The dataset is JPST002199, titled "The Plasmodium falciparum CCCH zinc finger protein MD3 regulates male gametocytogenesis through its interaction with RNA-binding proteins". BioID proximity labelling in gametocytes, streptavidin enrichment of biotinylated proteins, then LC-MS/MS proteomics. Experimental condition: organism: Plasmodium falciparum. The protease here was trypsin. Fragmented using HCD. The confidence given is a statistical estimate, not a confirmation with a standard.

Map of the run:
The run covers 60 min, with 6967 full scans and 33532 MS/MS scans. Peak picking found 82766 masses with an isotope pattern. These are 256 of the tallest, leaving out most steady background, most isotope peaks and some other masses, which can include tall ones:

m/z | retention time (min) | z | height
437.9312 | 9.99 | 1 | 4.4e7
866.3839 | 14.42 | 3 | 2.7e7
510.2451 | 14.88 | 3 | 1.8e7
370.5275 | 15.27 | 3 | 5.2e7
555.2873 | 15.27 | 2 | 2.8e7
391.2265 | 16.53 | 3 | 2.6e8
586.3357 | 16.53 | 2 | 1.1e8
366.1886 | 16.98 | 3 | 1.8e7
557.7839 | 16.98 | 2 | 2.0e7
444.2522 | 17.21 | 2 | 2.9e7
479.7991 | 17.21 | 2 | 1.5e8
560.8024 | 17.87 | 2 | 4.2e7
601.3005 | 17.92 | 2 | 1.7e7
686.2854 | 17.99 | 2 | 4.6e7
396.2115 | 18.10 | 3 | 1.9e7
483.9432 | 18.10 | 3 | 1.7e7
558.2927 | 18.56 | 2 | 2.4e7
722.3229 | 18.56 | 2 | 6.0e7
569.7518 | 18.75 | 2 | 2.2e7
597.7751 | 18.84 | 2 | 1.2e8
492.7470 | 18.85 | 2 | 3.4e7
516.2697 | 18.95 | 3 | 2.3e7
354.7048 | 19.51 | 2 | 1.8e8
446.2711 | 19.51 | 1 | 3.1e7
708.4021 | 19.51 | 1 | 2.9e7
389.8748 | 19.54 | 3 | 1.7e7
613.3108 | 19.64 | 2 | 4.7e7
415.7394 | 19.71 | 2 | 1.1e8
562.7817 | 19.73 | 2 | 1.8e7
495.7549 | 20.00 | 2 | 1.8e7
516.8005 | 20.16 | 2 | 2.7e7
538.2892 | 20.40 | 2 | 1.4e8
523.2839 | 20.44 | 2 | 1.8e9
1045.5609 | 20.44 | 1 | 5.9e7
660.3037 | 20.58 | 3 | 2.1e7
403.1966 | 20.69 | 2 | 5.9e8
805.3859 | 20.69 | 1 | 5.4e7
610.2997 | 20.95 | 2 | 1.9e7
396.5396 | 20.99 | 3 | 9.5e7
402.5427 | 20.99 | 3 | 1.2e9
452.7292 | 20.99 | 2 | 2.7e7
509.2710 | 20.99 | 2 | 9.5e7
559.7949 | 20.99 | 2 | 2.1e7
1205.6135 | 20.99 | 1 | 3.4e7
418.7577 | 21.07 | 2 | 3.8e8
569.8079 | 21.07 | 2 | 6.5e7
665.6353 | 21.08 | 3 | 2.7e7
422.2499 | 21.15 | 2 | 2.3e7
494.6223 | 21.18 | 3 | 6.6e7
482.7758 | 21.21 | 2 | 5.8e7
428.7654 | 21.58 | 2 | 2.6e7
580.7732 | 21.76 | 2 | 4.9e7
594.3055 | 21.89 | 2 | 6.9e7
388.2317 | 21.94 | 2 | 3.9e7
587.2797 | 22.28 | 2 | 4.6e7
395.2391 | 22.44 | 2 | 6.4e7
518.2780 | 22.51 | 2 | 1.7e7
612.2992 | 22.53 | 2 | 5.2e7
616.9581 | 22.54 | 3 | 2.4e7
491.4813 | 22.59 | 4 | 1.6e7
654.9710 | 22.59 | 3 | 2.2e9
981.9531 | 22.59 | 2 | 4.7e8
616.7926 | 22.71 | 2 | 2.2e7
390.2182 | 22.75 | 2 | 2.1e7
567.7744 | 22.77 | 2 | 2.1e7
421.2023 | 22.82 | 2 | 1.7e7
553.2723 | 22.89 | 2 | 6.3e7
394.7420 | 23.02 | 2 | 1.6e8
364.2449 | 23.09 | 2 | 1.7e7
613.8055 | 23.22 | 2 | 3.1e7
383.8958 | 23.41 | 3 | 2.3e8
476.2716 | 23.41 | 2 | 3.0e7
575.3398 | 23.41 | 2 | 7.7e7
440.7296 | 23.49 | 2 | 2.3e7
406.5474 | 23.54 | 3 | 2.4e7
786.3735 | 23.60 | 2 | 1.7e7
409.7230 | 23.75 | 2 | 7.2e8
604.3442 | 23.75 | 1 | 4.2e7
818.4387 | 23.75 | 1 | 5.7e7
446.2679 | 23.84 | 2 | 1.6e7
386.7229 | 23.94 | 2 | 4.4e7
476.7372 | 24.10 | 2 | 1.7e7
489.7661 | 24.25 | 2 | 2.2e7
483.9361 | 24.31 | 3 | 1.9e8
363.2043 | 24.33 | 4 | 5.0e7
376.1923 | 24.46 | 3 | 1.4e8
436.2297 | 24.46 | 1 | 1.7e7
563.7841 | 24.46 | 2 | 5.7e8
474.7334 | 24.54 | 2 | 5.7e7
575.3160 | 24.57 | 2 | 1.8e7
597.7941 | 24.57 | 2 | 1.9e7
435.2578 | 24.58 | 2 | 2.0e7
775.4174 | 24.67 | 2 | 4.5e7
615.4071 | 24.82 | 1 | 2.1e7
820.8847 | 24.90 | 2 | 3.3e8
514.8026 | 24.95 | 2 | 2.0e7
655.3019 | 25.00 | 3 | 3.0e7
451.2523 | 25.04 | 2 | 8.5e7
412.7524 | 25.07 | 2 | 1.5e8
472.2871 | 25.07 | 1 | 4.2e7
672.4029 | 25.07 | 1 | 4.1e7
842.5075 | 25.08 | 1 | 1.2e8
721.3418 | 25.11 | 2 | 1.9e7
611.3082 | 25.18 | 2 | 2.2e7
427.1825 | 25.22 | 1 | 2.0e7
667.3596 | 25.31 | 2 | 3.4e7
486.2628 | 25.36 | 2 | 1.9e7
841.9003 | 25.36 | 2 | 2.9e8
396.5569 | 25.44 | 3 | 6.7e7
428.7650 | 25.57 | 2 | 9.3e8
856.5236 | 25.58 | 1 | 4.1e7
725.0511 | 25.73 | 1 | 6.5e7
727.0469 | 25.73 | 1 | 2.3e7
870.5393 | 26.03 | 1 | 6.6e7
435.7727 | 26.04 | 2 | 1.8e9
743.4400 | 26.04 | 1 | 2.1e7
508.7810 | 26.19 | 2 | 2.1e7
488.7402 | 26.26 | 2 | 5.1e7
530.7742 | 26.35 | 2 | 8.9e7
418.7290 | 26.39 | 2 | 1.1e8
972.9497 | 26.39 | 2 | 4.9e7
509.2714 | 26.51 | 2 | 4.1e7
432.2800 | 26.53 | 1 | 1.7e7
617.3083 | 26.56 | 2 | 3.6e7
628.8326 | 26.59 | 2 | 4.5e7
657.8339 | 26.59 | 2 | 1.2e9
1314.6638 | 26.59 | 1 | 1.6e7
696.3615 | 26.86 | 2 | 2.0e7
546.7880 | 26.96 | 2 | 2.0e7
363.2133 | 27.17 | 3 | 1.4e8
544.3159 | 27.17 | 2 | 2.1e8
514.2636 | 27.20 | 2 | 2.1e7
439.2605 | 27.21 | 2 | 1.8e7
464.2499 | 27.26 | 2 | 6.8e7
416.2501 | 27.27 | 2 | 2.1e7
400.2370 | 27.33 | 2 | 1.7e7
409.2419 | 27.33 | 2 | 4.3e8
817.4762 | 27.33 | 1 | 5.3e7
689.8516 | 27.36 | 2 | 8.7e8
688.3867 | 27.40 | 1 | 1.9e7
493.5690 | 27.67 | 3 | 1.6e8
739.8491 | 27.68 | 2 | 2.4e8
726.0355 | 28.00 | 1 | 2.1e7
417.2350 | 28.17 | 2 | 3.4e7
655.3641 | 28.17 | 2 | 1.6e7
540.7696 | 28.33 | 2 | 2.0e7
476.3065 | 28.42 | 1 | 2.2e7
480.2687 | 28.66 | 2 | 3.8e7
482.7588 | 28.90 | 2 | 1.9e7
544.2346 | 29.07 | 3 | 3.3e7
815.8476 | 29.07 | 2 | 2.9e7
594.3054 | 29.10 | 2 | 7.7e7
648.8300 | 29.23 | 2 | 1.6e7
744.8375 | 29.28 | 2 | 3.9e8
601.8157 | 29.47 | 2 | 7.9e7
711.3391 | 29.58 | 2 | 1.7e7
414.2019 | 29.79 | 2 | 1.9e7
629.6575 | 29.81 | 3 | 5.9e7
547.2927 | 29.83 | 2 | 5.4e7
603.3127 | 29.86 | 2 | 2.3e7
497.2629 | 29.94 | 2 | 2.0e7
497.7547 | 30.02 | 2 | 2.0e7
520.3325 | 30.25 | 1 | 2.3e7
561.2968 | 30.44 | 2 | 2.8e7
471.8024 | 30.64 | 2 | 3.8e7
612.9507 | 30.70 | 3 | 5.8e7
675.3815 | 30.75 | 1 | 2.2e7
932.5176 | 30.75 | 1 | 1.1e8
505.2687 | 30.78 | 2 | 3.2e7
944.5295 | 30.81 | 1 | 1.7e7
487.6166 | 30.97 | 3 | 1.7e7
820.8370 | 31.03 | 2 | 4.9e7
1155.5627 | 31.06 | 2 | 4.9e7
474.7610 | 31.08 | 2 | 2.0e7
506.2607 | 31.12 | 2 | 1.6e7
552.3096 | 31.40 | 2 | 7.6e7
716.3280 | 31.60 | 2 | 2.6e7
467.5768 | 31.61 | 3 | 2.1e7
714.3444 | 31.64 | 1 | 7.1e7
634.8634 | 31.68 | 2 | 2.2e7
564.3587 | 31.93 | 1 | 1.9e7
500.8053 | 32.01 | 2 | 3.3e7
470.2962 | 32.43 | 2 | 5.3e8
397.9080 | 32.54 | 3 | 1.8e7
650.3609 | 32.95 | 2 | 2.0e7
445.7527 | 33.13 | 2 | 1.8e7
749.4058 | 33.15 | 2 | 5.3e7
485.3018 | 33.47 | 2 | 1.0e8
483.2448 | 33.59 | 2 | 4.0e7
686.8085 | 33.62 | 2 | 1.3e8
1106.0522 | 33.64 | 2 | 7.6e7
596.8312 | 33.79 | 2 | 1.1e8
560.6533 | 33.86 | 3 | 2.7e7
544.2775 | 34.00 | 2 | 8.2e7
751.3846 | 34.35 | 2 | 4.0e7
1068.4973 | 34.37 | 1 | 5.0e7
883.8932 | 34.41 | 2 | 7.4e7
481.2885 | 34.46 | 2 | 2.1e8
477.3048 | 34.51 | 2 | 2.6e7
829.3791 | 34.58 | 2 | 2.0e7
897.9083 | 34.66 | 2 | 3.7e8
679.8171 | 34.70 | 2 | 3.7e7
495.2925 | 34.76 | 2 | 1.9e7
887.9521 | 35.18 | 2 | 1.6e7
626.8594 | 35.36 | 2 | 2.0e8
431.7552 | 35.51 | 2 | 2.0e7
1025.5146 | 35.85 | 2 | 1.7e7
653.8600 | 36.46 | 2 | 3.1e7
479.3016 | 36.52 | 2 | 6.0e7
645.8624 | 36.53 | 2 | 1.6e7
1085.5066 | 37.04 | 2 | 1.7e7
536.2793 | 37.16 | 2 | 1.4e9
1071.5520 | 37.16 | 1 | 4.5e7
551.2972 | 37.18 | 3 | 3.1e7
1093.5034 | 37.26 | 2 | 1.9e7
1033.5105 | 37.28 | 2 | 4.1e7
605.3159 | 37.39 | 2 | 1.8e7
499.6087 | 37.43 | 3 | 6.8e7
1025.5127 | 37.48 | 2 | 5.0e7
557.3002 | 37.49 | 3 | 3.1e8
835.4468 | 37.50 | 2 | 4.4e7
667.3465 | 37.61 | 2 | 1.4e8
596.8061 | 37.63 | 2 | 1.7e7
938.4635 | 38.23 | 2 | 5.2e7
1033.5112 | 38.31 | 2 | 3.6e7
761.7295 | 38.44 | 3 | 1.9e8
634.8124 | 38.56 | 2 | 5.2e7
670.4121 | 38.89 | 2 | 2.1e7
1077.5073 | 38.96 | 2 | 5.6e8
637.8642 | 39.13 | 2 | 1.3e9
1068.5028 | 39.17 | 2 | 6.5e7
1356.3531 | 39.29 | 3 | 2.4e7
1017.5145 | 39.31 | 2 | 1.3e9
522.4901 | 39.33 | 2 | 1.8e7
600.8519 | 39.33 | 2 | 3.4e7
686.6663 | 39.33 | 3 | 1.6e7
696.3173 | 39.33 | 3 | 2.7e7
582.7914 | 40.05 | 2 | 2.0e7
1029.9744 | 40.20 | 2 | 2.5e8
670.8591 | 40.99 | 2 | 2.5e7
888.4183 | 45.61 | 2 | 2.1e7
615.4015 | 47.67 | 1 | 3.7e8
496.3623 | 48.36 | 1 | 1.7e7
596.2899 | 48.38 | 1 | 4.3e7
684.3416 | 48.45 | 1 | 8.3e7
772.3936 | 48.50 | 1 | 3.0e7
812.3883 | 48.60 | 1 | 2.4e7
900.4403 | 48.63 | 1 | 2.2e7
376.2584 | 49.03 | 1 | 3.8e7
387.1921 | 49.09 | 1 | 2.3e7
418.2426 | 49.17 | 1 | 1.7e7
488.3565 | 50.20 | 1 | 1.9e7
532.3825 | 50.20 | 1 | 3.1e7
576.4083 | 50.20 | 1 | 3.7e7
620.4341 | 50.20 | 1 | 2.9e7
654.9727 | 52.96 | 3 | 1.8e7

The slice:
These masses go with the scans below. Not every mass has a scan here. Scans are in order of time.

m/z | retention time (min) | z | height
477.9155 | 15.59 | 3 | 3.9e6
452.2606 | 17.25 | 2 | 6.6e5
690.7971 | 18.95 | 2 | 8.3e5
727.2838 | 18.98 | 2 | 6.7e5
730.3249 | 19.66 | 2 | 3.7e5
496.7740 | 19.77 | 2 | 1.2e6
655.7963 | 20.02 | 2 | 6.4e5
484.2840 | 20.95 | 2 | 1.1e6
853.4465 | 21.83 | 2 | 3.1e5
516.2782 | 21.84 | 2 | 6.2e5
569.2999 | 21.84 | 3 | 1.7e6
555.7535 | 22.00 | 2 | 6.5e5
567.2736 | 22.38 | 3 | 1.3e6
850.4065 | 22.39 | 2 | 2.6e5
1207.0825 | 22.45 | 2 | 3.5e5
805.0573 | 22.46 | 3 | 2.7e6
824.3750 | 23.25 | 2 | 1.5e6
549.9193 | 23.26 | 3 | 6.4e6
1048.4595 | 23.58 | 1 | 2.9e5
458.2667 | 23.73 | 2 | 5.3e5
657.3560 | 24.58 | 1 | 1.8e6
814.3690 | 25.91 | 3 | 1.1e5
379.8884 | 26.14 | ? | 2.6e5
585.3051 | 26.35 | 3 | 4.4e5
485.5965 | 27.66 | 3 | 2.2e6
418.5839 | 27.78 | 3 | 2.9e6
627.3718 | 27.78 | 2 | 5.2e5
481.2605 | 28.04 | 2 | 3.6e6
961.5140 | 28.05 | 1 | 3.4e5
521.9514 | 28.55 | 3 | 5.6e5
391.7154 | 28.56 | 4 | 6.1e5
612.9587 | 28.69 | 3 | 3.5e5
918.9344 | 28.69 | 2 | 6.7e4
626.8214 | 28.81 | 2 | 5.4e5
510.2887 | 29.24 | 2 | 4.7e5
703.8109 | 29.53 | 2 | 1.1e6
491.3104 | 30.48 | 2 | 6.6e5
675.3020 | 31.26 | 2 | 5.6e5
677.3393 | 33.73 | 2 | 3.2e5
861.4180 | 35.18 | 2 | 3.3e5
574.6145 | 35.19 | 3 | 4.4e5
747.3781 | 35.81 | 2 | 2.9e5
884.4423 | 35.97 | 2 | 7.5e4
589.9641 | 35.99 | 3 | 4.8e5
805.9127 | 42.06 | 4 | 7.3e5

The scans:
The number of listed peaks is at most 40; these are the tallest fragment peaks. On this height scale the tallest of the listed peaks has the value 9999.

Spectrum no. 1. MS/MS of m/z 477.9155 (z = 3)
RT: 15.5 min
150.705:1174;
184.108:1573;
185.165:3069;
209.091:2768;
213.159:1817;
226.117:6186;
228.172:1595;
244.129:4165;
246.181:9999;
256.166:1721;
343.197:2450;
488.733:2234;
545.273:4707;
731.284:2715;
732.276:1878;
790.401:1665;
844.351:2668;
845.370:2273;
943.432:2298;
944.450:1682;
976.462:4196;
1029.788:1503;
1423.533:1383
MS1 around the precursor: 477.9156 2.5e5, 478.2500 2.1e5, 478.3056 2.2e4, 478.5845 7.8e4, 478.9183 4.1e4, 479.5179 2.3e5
Ions assigned: 246.181 (y2 +VK), 790.401 (y7), 976.462 (y9 +GE), 488.733 (y9++), 545.273 (y10++ +L), 244.129 (b2 +DK), 343.197 (b3 +V), 228.172 (y2-H2O), 226.117 (b2-H2O), 185.165 (internal VL-CO), 213.159 (internal VL)
Call: DKVLGEGDKEDVK [90%]

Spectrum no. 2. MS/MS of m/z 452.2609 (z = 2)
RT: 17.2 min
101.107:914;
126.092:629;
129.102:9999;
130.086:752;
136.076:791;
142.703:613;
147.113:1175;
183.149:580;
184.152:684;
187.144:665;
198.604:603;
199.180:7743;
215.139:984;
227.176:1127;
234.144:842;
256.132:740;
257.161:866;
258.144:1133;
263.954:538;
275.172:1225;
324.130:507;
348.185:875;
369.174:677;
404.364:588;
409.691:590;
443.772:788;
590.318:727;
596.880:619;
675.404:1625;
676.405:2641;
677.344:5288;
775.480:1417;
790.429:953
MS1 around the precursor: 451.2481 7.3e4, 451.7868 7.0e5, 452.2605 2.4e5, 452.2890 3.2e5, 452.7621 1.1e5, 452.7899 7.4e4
Ions assigned: 147.113 (y1 +K), 275.172 (y2 +Q), 590.318 (y5 +SVE), 677.344 (y6 +S), 790.429 (y7 +I), 227.176 (b2 +II), 129.102 (y1-H2O), 130.086 (y1-NH3), 257.161 (y2-H2O), 258.144 (y2-NH3), 199.180 (a2), 101.107 (immonium K)
Call: IISSVEQK [90%]

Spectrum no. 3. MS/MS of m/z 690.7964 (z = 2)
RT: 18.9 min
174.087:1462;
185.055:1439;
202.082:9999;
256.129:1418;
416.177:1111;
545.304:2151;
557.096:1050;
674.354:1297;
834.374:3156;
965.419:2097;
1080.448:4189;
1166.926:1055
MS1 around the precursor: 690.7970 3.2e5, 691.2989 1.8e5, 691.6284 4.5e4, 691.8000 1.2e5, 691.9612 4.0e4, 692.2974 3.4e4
Ions assigned: 545.304 (y5), 834.374 (y7 +C[+57.0215]E), 965.419 (y8 +M), 1080.448 (y9 +D), 202.082 (b2 +SN), 416.177 (b4 +VD), 185.055 (b2-NH3), 174.087 (a2)
Call: SNVDMC[+57.0215]EGNNIK [99%]

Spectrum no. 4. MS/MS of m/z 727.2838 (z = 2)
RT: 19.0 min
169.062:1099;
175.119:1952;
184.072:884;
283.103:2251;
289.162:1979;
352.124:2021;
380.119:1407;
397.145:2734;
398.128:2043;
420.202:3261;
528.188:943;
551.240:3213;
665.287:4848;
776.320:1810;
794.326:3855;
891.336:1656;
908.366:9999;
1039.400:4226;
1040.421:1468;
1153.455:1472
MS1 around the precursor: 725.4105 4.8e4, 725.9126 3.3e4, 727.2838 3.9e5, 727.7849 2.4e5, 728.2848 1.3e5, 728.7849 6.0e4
Ions assigned: 175.119 (y1 +R), 289.162 (y2 +N), 420.202 (y3 +M), 551.240 (y4 +M), 665.287 (y5 +N), 794.326 (y6 +E), 908.366 (y7 +N), 1039.400 (y8 +M), 1153.455 (y9 +N), 776.320 (y6-H2O), 891.336 (y7-NH3), 169.062 (b2-H2O), 283.103 (b3-H2O), 397.145 (b4-H2O), 398.128 (b4-NH3), 528.188 (b5-H2O)
Call: EGNNMNENMMNR [99%]

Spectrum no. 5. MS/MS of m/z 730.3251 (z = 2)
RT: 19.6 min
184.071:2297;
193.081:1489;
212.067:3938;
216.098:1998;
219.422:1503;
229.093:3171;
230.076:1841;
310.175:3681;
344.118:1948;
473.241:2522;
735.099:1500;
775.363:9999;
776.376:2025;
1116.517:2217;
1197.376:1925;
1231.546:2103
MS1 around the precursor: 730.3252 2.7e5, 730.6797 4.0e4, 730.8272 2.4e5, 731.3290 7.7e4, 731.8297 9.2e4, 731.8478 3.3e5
Ions assigned: 310.175 (y2 +YK), 473.241 (y3 +Y), 775.363 (y6 +SSQ), 1116.517 (y9 +NNI), 1231.546 (y10 +D), 229.093 (b2 +NN), 344.118 (b3 +D), 212.067 (b2-NH3), 216.098 (internal SQ), 230.076 (internal ND)
Call: NNDNNISSQYYK [90%]

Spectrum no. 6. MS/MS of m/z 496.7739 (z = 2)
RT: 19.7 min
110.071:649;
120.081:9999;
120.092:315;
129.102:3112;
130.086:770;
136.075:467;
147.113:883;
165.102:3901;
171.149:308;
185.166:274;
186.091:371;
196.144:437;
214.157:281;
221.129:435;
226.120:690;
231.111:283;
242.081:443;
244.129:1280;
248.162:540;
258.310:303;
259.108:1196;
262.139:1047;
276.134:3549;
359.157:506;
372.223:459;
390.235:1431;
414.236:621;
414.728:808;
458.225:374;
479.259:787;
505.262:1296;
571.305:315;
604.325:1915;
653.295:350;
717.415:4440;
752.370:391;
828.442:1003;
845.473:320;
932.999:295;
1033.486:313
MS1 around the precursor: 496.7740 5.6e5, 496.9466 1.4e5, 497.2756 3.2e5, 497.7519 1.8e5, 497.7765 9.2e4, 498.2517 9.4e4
Ions assigned: 147.113 (y1 +K), 262.139 (y2 +D), 390.235 (y3 +K), 505.262 (y4 +D), 604.325 (y5 +V), 717.415 (y6 +I), 845.473 (y7 +Q), 276.134 (b2 +FQ), 129.102 (y1-H2O), 130.086 (y1-NH3), 244.129 (y2-H2O), 372.223 (y3-H2O), 414.236 (y7-H2O++), 414.728 (y7-NH3++), 259.108 (b2-NH3), 359.157 (internal DKD), 458.225 (internal VDKD), 120.081 (immonium F)
Call: FQIVDKDK [99%]

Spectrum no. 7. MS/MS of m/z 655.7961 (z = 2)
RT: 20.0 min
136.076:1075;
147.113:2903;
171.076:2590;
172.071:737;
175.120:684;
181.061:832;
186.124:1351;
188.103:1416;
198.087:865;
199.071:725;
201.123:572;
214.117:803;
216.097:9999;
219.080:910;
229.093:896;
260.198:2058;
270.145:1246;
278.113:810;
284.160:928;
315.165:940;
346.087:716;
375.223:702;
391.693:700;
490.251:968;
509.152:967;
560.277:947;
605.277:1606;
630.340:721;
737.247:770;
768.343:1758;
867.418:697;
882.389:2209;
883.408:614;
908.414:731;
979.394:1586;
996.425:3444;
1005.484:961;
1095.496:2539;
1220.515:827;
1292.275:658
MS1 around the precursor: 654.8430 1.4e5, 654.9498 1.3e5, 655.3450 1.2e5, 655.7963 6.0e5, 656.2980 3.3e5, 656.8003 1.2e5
Ions assigned: 147.113 (y1 +K), 260.198 (y2 +I), 375.223 (y3 +D), 490.251 (y4 +D), 605.277 (y5 +D), 768.343 (y6 +Y), 882.389 (y7 +N), 996.425 (y8 +N), 1095.496 (y9 +V), 216.097 (b2 +TN), 315.165 (b3 +V), 979.394 (y8-NH3), 198.087 (b2-H2O), 199.071 (b2-NH3), 188.103 (a2), 186.124 (internal NV-CO), 214.117 (internal NV), 229.093 (internal NN), 278.113 (internal NY), 346.087 (internal DDD), 509.152 (internal YDDD), 136.076 (immonium Y)
Call: TNVNNYDDDIK [99%]

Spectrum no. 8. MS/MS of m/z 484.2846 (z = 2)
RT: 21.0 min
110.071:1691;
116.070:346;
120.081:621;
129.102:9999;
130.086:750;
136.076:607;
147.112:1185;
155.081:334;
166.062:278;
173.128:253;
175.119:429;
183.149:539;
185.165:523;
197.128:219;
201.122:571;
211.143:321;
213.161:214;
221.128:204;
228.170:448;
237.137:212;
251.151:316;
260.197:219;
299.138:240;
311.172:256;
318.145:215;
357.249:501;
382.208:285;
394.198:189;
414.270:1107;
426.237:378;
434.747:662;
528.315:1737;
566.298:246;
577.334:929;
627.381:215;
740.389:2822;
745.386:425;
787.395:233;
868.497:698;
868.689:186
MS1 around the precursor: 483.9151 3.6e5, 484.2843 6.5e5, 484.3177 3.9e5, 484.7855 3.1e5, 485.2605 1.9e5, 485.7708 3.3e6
Ions assigned: 147.112 (y1 +K), 260.197 (y2 +L), 357.249 (y3 +P), 414.270 (y4 +G), 577.334 (y5 +Y), 740.389 (y6 +Y), 868.497 (y7 +K), 434.747 (y7++), 228.170 (b2 +VK), 129.102 (y1-H2O), 130.086 (y1-NH3), 426.237 (y7-NH3++), 211.143 (b2-NH3), 318.145 (internal YGP), 136.076 (immonium Y)
Call: VKYYGPLK [99%]

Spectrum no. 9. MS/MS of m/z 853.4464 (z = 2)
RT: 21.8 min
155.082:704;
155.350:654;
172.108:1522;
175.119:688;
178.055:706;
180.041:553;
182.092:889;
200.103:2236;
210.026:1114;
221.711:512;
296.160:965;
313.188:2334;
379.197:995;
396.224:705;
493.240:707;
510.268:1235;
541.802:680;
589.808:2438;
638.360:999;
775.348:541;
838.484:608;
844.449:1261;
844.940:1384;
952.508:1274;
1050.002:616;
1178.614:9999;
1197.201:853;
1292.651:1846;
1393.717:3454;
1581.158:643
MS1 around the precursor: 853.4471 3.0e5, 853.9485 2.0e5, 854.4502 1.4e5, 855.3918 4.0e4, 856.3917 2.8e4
Ions assigned: 175.119 (y1 +R), 638.360 (y5), 838.484 (y7 +TV), 952.508 (y8 +N), 1178.614 (y10 +PE), 589.808 (y10++), 1292.651 (y11 +N), 1393.717 (y12 +T), 200.103 (b2 +QA), 313.188 (b3 +I), 182.092 (b2-H2O), 296.160 (b3-NH3), 396.224 (b4-H2O), 510.268 (b5-H2O), 172.108 (a2), 844.449 (precursor-H2O++), 844.940 (precursor-NH3++)
Call: QAITNPENTVYATKR [99%]

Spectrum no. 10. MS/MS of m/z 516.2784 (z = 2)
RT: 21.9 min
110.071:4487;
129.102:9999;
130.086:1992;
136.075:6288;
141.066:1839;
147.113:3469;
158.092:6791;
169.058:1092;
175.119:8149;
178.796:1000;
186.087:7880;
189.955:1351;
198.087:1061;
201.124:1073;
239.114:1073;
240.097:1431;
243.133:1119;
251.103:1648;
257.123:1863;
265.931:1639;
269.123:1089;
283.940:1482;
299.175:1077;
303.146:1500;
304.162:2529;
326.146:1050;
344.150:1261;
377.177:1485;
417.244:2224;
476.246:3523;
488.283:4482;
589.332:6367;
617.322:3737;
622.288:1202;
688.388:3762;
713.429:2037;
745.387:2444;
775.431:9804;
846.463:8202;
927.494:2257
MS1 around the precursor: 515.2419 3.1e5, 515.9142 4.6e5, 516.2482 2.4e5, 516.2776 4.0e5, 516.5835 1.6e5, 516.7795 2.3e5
Ions assigned: 175.119 (y1 +R), 377.177 (y3 +SD), 476.246 (y4 +V), 589.332 (y5 +I), 688.388 (y6 +V), 775.431 (y7 +S), 846.463 (y8 +A), 186.087 (b2 +NA), 257.123 (b3 +A), 344.150 (b4 +S), 169.058 (b2-NH3), 239.114 (b3-H2O), 240.097 (b3-NH3), 326.146 (b4-H2O), 158.092 (a2)
Call: NAASVIVSDR [99%]

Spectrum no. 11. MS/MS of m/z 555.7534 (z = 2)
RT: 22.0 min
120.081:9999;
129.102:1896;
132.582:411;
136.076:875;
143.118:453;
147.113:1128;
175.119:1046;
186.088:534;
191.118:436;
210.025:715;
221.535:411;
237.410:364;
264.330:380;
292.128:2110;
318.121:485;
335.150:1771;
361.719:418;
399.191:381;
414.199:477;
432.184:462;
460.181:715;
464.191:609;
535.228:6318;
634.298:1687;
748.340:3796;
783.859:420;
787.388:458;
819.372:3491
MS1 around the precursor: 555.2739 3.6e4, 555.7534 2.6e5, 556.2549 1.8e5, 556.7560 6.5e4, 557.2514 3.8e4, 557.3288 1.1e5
Ions assigned: 175.119 (y1 +R), 335.150 (y2 +C[+57.0215]), 464.191 (y3 +E), 535.228 (y4 +A), 634.298 (y5 +V), 748.340 (y6 +N), 819.372 (y7 +A), 292.128 (b3 +SGF), 318.121 (y2-NH3), 460.181 (b5-NH3), 186.088 (internal AN), 414.199 (internal NVAE), 120.081 (immonium F)
Call: SGFANVAEC[+57.0215]R [99%]

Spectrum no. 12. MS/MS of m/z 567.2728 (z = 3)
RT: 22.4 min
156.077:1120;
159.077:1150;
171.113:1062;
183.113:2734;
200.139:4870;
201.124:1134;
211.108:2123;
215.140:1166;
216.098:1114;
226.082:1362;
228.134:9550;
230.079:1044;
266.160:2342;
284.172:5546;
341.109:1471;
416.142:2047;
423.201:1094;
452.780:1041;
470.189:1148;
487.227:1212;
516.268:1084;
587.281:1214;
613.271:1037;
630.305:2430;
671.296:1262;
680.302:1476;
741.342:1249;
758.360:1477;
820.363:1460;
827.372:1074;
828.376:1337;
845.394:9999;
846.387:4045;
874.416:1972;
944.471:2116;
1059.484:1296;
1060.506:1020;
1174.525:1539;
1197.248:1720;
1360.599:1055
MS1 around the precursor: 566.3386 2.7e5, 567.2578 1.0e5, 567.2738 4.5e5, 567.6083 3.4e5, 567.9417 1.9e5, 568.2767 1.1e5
Ions assigned: 284.172 (y2 +HK), 516.268 (y4 +TM), 630.305 (y5 +N), 758.360 (y6 +Q), 845.394 (y7 +S), 423.201 (y7++), 944.471 (y8 +V), 1059.484 (y9 +D), 680.302 (y12++ +GEN), 228.134 (b2 +IN), 266.160 (y2-H2O), 613.271 (y5-NH3), 741.342 (y6-NH3), 827.372 (y7-H2O), 828.376 (y7-NH3), 671.296 (y12-H2O++), 211.108 (b2-NH3), 200.139 (a2), 171.113 (internal LG), 216.098 (internal SQ), 230.079 (internal ND), 416.142 (internal GEND)
Call: INLGENDVSQNTMHK [99%]

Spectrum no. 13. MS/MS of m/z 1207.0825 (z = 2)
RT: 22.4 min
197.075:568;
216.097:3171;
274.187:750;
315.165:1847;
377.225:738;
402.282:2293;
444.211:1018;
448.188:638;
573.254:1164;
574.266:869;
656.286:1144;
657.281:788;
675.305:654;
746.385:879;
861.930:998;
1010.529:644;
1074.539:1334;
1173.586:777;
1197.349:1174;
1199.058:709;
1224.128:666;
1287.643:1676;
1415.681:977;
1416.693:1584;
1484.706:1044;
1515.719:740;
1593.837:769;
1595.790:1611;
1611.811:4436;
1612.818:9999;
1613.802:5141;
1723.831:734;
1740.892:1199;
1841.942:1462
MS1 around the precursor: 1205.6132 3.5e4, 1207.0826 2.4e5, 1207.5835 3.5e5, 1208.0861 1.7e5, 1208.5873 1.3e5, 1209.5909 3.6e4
Ions assigned: 402.282 (y3 +VRK), 746.385 (y6 +NDD), 1415.681 (y12), 1611.811 (y14 +PV), 216.097 (b2 +TN), 315.165 (b3 +V), 444.211 (b4 +E), 573.254 (b5 +E), 861.930 (y15-NH3++), 656.286 (b6-H2O), 657.281 (b6-NH3), 1416.693 (y12 13C)
Call: TNVEETQPVENVNNVNDDVRK [90%]

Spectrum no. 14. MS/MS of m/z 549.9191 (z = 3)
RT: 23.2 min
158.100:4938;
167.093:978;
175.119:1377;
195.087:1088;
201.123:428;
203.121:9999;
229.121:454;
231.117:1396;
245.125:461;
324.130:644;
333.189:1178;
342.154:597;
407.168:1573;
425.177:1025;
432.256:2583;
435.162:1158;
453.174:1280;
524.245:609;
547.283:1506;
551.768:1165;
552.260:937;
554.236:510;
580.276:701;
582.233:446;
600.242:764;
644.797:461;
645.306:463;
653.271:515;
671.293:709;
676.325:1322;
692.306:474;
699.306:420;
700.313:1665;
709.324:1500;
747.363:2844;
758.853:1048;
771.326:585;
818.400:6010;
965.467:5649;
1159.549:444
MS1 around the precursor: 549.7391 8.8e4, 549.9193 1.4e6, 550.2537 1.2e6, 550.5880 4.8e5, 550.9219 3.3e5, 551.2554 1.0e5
Ions assigned: 175.119 (y1 +R), 333.189 (y3 +AS), 432.256 (y4 +V), 547.283 (y5 +D), 676.325 (y6 +E), 747.363 (y7 +A), 818.400 (y8 +A), 965.467 (y9 +F), 551.768 (y10++ +H), 1159.549 (y11 +G), 580.276 (y11++), 644.797 (y12++ +E), 709.324 (y13++ +E), 758.853 (y14++ +V), 231.117 (b2 +MV), 245.125 (y2-NH3), 700.313 (y13-H2O++), 203.121 (a2), 167.093 (internal GH-CO), 195.087 (internal GH), 324.130 (internal EGH), 342.154 (internal GHF), 453.174 (internal EEGH)
Call: MVEEGHFAAEDVASR [99%]

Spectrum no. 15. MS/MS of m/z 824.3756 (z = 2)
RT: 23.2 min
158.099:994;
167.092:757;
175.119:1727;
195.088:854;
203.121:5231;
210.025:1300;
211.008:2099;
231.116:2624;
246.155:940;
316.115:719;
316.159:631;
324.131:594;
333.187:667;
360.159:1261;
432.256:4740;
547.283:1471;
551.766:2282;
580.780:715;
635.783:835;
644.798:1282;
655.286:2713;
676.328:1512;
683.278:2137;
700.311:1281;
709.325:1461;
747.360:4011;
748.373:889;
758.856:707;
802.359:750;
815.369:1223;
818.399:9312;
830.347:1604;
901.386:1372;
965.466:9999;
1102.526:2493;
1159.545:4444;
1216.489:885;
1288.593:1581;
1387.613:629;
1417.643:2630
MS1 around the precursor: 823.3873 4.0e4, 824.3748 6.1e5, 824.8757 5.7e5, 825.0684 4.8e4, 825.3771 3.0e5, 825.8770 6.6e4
Same neutral mass as scan 14, in a different charge state and at about the same time. The peaks in common include scan 14's y7, y8, y9, y10++, y11, y12++, y13++ and y14++.
Ions assigned: 175.119 (y1 +R), 333.187 (y3 +AS), 432.256 (y4 +V), 547.283 (y5 +D), 676.328 (y6 +E), 747.360 (y7 +A), 818.399 (y8 +A), 965.466 (y9 +F), 1102.526 (y10 +H), 551.766 (y10++), 1159.545 (y11 +G), 1288.593 (y12 +E), 644.798 (y12++), 1417.643 (y13 +E), 709.325 (y13++), 758.856 (y14++ +V), 231.116 (b2 +MV), 360.159 (b3 +E), 683.278 (b6 +EGH), 830.347 (b7 +F), 901.386 (b8 +A), 1216.489 (b11 +AED), 316.159 (y3-NH3), 700.311 (y13-H2O++), 203.121 (a2), 655.286 (a6), 802.359 (a7), 815.369 (precursor-H2O++), 167.092 (internal GH-CO), 195.088 (internal GH), 316.115 (internal EEG), 324.131 (internal EGH)
Call: MVEEGHFAAEDVASR [99%]

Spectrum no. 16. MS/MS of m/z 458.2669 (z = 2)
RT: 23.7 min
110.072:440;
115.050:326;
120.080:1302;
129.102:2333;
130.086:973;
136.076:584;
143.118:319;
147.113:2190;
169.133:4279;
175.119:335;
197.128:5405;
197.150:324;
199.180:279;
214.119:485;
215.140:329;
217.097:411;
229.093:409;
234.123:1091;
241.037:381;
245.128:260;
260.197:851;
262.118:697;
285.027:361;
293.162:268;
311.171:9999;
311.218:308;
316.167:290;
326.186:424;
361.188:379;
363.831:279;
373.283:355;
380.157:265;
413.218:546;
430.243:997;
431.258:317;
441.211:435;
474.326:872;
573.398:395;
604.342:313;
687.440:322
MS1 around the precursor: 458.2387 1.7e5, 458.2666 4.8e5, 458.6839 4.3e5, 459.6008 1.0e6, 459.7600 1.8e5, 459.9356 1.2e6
Ions assigned: 147.113 (y1 +K), 260.197 (y2 +L), 373.283 (y3 +L), 474.326 (y4 +T), 573.398 (y5 +V), 687.440 (y6 +N), 115.050 (b2 +GG), 229.093 (b3 +N), 129.102 (y1-H2O), 130.086 (y1-NH3)
Call: GGNNVTLLK [99%]

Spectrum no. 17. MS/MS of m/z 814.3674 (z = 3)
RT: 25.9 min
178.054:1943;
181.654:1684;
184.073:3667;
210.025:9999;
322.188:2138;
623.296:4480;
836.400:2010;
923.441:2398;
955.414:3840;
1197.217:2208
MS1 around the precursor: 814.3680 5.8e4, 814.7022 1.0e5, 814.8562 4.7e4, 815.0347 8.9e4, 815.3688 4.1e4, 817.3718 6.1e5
Ions assigned: 623.296 (y5), 836.400 (y7 +NV), 923.441 (y8 +S), 955.414 (b8), 184.073 (b2-H2O)
Call: SNKNSFNYTSNFNSNVYNGNR [60%]

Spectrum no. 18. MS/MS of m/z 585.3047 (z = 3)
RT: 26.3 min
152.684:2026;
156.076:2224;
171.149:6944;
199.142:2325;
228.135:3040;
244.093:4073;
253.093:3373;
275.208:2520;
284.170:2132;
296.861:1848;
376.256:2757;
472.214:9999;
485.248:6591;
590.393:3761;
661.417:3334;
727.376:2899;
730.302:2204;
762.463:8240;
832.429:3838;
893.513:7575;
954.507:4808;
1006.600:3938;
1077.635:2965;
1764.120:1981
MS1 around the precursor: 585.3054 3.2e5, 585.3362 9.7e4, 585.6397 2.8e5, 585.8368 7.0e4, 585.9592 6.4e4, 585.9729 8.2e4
Ions assigned: 275.208 (y2 +KK), 376.256 (y3 +T), 590.393 (y5 +TL), 661.417 (y6 +A), 762.463 (y7 +T), 893.513 (y8 +M), 1006.600 (y9 +L), 1077.635 (y10 +A), 244.093 (b3 +AGD), 730.302 (b9-H2O)
Call: AGDGTSSTALMTATLTKK [50%] / AGDGTSSTALMTATITKK [50%]
The I/L forms fit the peaks equally well.

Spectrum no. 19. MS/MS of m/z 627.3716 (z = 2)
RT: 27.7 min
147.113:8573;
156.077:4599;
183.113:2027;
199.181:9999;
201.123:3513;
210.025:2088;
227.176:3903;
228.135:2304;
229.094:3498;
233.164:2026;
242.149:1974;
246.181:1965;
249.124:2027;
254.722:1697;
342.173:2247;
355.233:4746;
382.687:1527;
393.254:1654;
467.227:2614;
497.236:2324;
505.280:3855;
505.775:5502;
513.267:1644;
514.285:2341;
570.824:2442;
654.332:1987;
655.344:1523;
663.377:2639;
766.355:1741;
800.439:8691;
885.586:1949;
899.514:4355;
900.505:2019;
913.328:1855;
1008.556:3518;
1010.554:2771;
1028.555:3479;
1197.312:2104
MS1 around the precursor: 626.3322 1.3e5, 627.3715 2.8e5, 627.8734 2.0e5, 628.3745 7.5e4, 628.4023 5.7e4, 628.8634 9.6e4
Ions assigned: 147.113 (y1 +K), 246.181 (y2 +V), 393.254 (y3 +F), 663.377 (y6 +NGV), 800.439 (y7 +H), 899.514 (y8 +V), 514.285 (y9++ +Q), 570.824 (y10++ +L), 227.176 (b2 +LL), 355.233 (b3 +Q), 1008.556 (b9), 1010.554 (y9-NH3), 505.775 (y9-NH3++), 199.181 (a2), 228.135 (internal QV), 242.149 (internal LQ)
Call: LLQVHNGVFVK [99%]

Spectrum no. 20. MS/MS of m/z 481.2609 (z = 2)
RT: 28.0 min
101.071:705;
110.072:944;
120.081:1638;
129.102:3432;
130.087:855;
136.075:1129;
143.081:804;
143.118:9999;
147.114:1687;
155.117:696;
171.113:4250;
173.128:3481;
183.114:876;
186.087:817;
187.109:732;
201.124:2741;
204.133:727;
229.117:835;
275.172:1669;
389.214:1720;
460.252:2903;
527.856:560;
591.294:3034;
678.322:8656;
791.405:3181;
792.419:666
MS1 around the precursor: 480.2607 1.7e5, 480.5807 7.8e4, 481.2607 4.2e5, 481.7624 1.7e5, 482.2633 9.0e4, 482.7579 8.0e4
Ions assigned: 147.114 (y1 +K), 204.133 (y2 +G), 275.172 (y3 +A), 389.214 (y4 +N), 460.252 (y5 +A), 591.294 (y6 +M), 678.322 (y7 +S), 791.405 (y8 +L), 171.113 (b2 +GL), 129.102 (y1-H2O), 130.087 (y1-NH3), 187.109 (y2-NH3), 143.118 (a2), 173.128 (internal LS-CO), 183.114 (internal LS-H2O), 186.087 (internal AN), 201.124 (internal LS)
Call: GLLSMANAGK [99%]

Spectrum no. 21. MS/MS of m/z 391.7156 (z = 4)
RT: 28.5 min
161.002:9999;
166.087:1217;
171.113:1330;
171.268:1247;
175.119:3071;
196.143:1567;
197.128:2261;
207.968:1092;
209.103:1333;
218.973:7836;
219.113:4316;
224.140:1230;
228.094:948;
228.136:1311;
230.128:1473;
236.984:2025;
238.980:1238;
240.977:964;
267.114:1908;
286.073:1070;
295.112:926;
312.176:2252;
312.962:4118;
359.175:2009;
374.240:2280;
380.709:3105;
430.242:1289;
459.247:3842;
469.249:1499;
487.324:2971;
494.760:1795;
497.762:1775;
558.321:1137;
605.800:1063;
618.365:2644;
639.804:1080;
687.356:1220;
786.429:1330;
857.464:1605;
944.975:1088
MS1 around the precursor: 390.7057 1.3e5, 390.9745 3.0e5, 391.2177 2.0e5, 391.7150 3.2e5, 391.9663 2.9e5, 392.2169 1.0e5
Ions assigned: 175.119 (y1 +R), 312.176 (y2 +H), 459.247 (y3 +F), 230.128 (y3++), 558.321 (y4 +V), 687.356 (y5 +E), 786.429 (y6 +V), 857.464 (y7 +A), 497.762 (y8++ +H), 224.140 (b2-H2O), 380.709 (b8-H2O++), 430.242 (b9-H2O++), 494.760 (b10-H2O++)
Call: QLLGSAHAVEVFHR [99%]

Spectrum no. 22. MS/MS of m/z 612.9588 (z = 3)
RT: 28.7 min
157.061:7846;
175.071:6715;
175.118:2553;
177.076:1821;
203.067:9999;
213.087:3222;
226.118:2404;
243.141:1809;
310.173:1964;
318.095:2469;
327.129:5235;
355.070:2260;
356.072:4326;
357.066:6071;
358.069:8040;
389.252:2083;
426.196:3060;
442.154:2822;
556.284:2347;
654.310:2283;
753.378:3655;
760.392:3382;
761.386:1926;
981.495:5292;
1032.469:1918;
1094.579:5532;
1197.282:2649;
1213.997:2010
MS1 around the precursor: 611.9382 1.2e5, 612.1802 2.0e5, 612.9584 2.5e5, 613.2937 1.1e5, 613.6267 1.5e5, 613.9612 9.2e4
Ions assigned: 389.252 (y3 +NKK), 753.378 (y6 +NSY), 981.495 (y8 +DL), 1094.579 (y9 +L), 760.392 (y13++), 203.067 (b2 +SD), 318.095 (b3 +D), 175.071 (a2), 327.129 (internal PDN), 426.196 (internal PDNV), 442.154 (internal DPDN), 654.310 (internal PDNVLD)
Call: SDDPDNVLDLNSYNKK [90%]

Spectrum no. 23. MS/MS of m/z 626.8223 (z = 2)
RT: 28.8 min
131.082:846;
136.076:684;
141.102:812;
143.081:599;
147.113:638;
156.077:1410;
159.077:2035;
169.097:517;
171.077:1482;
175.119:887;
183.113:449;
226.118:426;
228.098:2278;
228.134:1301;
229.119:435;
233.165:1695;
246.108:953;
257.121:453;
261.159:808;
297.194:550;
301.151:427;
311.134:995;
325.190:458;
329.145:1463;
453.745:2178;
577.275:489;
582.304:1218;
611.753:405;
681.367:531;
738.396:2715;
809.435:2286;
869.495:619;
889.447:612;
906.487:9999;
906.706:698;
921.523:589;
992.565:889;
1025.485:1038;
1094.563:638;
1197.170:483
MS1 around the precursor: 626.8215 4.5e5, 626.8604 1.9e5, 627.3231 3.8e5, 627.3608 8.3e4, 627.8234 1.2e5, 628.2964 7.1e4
Ions assigned: 175.119 (y1 +R), 582.304 (y4 +YMI), 681.367 (y5 +V), 738.396 (y6 +G), 809.435 (y7 +A), 906.487 (y8 +P), 453.745 (y8++), 1094.563 (y10 +ST), 159.077 (b2 +TG), 246.108 (b3 +S), 228.098 (b3-H2O), 329.145 (b4-H2O), 131.082 (a2), 141.102 (internal PA-CO), 169.097 (internal PA), 226.118 (internal PAG), 228.134 (internal AGV), 325.190 (internal PAGV), 136.076 (immonium Y)
Call: TGSTPAGVYMIR [99%]

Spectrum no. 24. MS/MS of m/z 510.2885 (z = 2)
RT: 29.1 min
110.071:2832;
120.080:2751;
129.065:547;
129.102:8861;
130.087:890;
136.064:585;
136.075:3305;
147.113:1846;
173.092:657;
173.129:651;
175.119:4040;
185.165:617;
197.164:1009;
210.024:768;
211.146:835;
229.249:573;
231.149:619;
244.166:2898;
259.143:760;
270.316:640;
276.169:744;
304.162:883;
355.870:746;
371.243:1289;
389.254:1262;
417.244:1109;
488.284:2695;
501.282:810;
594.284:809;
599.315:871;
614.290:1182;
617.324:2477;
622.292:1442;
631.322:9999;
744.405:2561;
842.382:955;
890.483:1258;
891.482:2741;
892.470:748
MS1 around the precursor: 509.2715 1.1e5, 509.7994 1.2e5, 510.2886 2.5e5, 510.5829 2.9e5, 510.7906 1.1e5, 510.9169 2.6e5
Ions assigned: 175.119 (y1 +R), 631.322 (y5), 744.405 (y6 +I), 891.482 (y7 +F), 276.169 (b2 +KF), 389.254 (b3 +I), 614.290 (y5-NH3), 259.143 (b2-NH3), 371.243 (b3-H2O), 501.282 (precursor-H2O++), 211.146 (internal IP), 120.080 (immonium F)
Call: KFIPLMDR [98%]

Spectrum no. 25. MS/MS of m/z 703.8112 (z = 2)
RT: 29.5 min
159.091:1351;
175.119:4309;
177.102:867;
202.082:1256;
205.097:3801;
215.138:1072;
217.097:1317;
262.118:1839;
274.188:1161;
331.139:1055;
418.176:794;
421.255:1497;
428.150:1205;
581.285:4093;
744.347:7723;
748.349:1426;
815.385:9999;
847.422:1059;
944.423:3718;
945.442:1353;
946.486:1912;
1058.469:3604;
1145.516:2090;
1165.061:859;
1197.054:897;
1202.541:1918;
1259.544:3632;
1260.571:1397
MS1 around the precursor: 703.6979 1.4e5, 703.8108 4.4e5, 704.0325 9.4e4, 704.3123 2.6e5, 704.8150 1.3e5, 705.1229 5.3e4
Ions assigned: 175.119 (y1 +R), 274.188 (y2 +V), 421.255 (y3 +F), 581.285 (y4 +C[+57.0215]), 744.347 (y5 +Y), 815.385 (y6 +A), 944.423 (y7 +E), 1058.469 (y8 +N), 1259.544 (y11 +GGS), 205.097 (b2 +FG), 262.118 (b3 +G), 331.139 (b4-H2O), 177.102 (a2), 202.082 (internal SN)
Call: FGGSNEAYC[+57.0215]FVR [99%]

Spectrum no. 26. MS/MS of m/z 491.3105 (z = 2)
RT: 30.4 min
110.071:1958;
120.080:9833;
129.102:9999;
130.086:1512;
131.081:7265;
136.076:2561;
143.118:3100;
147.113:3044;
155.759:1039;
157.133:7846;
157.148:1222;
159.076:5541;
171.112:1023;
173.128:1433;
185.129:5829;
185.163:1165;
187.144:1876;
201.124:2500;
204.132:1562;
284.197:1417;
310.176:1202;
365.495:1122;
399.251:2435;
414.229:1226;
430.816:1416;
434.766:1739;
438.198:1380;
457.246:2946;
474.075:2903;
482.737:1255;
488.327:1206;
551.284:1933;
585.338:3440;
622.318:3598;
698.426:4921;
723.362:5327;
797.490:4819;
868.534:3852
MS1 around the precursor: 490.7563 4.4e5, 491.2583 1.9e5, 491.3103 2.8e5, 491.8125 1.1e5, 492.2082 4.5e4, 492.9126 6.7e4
Ions assigned: 147.113 (y1 +K), 310.176 (y2 +Y), 457.246 (y3 +F), 585.338 (y4 +K), 698.426 (y5 +L), 797.490 (y6 +V), 399.251 (y6++), 868.534 (y7 +A), 434.766 (y7++), 185.129 (b2 +LA), 284.197 (b3 +V), 129.102 (y1-H2O), 130.086 (y1-NH3), 157.133 (a2), 143.118 (internal AV-CO), 171.112 (internal AV), 488.327 (internal VLKF), 120.080 (immonium F), 136.076 (immonium Y)
Call: LAVLKFYK [99%]

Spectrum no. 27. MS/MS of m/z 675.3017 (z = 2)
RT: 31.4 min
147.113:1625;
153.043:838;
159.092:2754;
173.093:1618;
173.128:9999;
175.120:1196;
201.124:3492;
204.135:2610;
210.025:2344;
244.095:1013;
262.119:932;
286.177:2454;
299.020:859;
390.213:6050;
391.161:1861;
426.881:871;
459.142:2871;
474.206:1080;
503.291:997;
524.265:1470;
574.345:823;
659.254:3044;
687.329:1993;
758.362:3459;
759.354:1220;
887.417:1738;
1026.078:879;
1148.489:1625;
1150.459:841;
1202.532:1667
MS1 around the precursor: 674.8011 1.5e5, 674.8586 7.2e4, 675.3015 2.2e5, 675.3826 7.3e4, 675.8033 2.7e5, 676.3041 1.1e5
Relative to scan 25, this peptide measures about 57.02 Da lighter. Shared peaks include scan 25's b3 and y1. Moved by the same mass: that scan's y4 to 524.265, y5 to 687.329, y6 to 758.362, y7 to 887.417, y11 to 1202.532.
Ions assigned: 175.120 (y1 +R), 524.265 (y4 +CFV), 687.329 (y5 +Y), 758.362 (y6 +A), 887.417 (y7 +E), 1202.532 (y11), 262.119 (b3 +FGG)
Call: FGGSNEAYCFVR [99%]

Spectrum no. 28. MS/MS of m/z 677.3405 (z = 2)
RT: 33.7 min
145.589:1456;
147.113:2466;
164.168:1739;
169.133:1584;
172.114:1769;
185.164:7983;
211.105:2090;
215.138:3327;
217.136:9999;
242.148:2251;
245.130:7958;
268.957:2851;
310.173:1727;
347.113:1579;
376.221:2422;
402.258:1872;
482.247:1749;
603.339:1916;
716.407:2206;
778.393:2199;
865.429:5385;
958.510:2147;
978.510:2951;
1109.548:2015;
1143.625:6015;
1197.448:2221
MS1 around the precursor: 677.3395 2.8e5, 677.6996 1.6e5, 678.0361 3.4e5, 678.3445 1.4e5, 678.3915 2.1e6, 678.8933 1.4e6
Ions assigned: 147.113 (y1 +K), 376.221 (y4 +GTA), 778.393 (y8), 865.429 (y9 +S), 978.510 (y10 +L), 1109.548 (y11 +M), 245.130 (b2 +ML), 217.136 (a2)
Call: MLMLSSSLDGTAK [99%]

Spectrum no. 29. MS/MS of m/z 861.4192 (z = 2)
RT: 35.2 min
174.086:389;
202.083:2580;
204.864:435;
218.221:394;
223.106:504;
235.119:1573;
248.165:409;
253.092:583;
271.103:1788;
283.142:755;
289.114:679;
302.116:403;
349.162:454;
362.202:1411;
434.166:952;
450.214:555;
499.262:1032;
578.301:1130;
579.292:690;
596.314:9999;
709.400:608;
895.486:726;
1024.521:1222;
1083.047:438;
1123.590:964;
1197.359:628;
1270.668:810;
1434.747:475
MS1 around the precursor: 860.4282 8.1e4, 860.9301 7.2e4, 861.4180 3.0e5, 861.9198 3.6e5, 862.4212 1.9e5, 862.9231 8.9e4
Ions assigned: 362.202 (y3 +NTK), 499.262 (y4 +H), 596.314 (y5 +P), 709.400 (y6 +I), 895.486 (y7 +W), 1024.521 (y8 +E), 1123.590 (y9 +V), 1270.668 (y10 +F), 202.083 (b2 +NS), 289.114 (b3 +S), 578.301 (y5-H2O), 579.292 (y5-NH3), 271.103 (b3-H2O), 434.166 (b4-H2O), 174.086 (a2), 235.119 (internal PH), 349.162 (internal PHN)
Call: NSSYFVEWIPHNTK [99%]

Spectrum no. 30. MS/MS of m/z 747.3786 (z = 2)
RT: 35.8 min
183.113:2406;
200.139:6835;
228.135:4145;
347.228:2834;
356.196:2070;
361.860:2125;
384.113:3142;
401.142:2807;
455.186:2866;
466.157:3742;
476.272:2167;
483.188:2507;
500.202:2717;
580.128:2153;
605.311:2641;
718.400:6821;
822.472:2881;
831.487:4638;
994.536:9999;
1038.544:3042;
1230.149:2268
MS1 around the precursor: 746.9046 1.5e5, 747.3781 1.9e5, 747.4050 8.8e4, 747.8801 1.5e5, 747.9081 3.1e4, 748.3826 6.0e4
Ions assigned: 347.228 (y3 +VTK), 476.272 (y4 +E), 605.311 (y5 +E), 718.400 (y6 +L), 831.487 (y7 +I), 994.536 (y8 +Y), 401.142 (b4), 500.202 (b5 +V), 384.113 (b4-NH3), 483.188 (b5-NH3)
Call: DGNNVYILEEVTK [99%]

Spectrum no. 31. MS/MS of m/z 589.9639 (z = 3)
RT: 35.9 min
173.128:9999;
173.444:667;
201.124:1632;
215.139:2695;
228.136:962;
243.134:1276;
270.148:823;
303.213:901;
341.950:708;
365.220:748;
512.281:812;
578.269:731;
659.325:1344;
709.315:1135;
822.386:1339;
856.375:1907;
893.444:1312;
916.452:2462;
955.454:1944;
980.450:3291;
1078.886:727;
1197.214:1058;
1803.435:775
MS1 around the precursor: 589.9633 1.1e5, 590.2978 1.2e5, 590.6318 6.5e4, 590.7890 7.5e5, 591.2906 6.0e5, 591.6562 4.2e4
Ions assigned: 303.213 (y2 +KR), 578.269 (y4 +C[+57.0215]D), 709.315 (y5 +M), 856.375 (y6 +F), 955.454 (y7 +V), 243.134 (b2 +IE), 215.139 (a2)
Call: IEEINTLVFMC[+57.0215]DKR [90%]

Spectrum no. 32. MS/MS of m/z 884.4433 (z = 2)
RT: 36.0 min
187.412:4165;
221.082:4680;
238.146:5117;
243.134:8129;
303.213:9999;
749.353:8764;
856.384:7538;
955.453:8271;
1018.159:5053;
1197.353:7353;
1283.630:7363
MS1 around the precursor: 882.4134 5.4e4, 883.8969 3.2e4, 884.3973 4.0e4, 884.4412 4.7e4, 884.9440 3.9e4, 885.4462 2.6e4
Same neutral mass as scan 31, at another charge and at about the same time. The peaks in common include scan 31's b2, y2, y6 and y7.
Ions assigned: 303.213 (y2 +KR), 856.384 (y6), 955.453 (y7 +V), 1283.630 (y10 +NTL), 243.134 (b2 +IE)
Call: IEEINTLVFMC[+57.0215]DKR [90%]

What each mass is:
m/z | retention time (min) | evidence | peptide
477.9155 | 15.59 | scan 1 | DKVLGEGDKEDVK
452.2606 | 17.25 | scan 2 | IISSVEQK
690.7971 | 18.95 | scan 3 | SNVDMC[+57.0215]EGNNIK
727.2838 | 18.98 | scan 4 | EGNNMNENMMNR
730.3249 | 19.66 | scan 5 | NNDNNISSQYYK
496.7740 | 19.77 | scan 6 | FQIVDKDK
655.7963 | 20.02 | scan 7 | TNVNNYDDDIK
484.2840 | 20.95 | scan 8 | VKYYGPLK
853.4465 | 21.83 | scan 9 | QAITNPENTVYATKR
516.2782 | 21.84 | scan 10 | NAASVIVSDR
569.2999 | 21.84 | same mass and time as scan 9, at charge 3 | QAITNPENTVYATKR
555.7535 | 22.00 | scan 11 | SGFANVAEC[+57.0215]R
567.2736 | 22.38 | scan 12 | INLGENDVSQNTMHK
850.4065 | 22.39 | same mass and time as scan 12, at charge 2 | INLGENDVSQNTMHK
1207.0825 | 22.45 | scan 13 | TNVEETQPVENVNNVNDDVRK
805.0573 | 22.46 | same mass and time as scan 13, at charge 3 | TNVEETQPVENVNNVNDDVRK
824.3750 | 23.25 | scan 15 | MVEEGHFAAEDVASR
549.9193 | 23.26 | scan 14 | MVEEGHFAAEDVASR
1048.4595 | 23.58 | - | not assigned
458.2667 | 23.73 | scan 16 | GGNNVTLLK
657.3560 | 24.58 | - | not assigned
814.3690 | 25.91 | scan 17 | SNKNSFNYTSNFNSNVYNGNR (uncertain)
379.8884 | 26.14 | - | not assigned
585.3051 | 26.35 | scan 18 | AGDGTSSTALMTATLTKK (I or L uncertain)
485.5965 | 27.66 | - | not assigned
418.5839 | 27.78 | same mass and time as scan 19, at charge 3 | LLQVHNGVFVK
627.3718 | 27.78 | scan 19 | LLQVHNGVFVK
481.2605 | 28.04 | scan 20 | GLLSMANAGK
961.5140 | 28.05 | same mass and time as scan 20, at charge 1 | GLLSMANAGK
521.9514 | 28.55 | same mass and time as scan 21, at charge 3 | QLLGSAHAVEVFHR
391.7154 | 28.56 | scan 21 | QLLGSAHAVEVFHR
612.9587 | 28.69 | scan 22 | SDDPDNVLDLNSYNKK
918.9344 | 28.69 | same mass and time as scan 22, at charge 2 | SDDPDNVLDLNSYNKK
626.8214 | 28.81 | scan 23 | TGSTPAGVYMIR
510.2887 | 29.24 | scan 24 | KFIPLMDR
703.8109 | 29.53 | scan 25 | FGGSNEAYC[+57.0215]FVR
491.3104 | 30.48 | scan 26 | LAVLKFYK
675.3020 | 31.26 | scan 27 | FGGSNEAYCFVR
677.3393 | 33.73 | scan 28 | MLMLSSSLDGTAK
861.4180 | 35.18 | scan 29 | NSSYFVEWIPHNTK
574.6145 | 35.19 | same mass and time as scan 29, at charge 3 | NSSYFVEWIPHNTK
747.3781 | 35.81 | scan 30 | DGNNVYILEEVTK
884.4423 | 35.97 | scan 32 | IEEINTLVFMC[+57.0215]DKR
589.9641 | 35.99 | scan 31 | IEEINTLVFMC[+57.0215]DKR
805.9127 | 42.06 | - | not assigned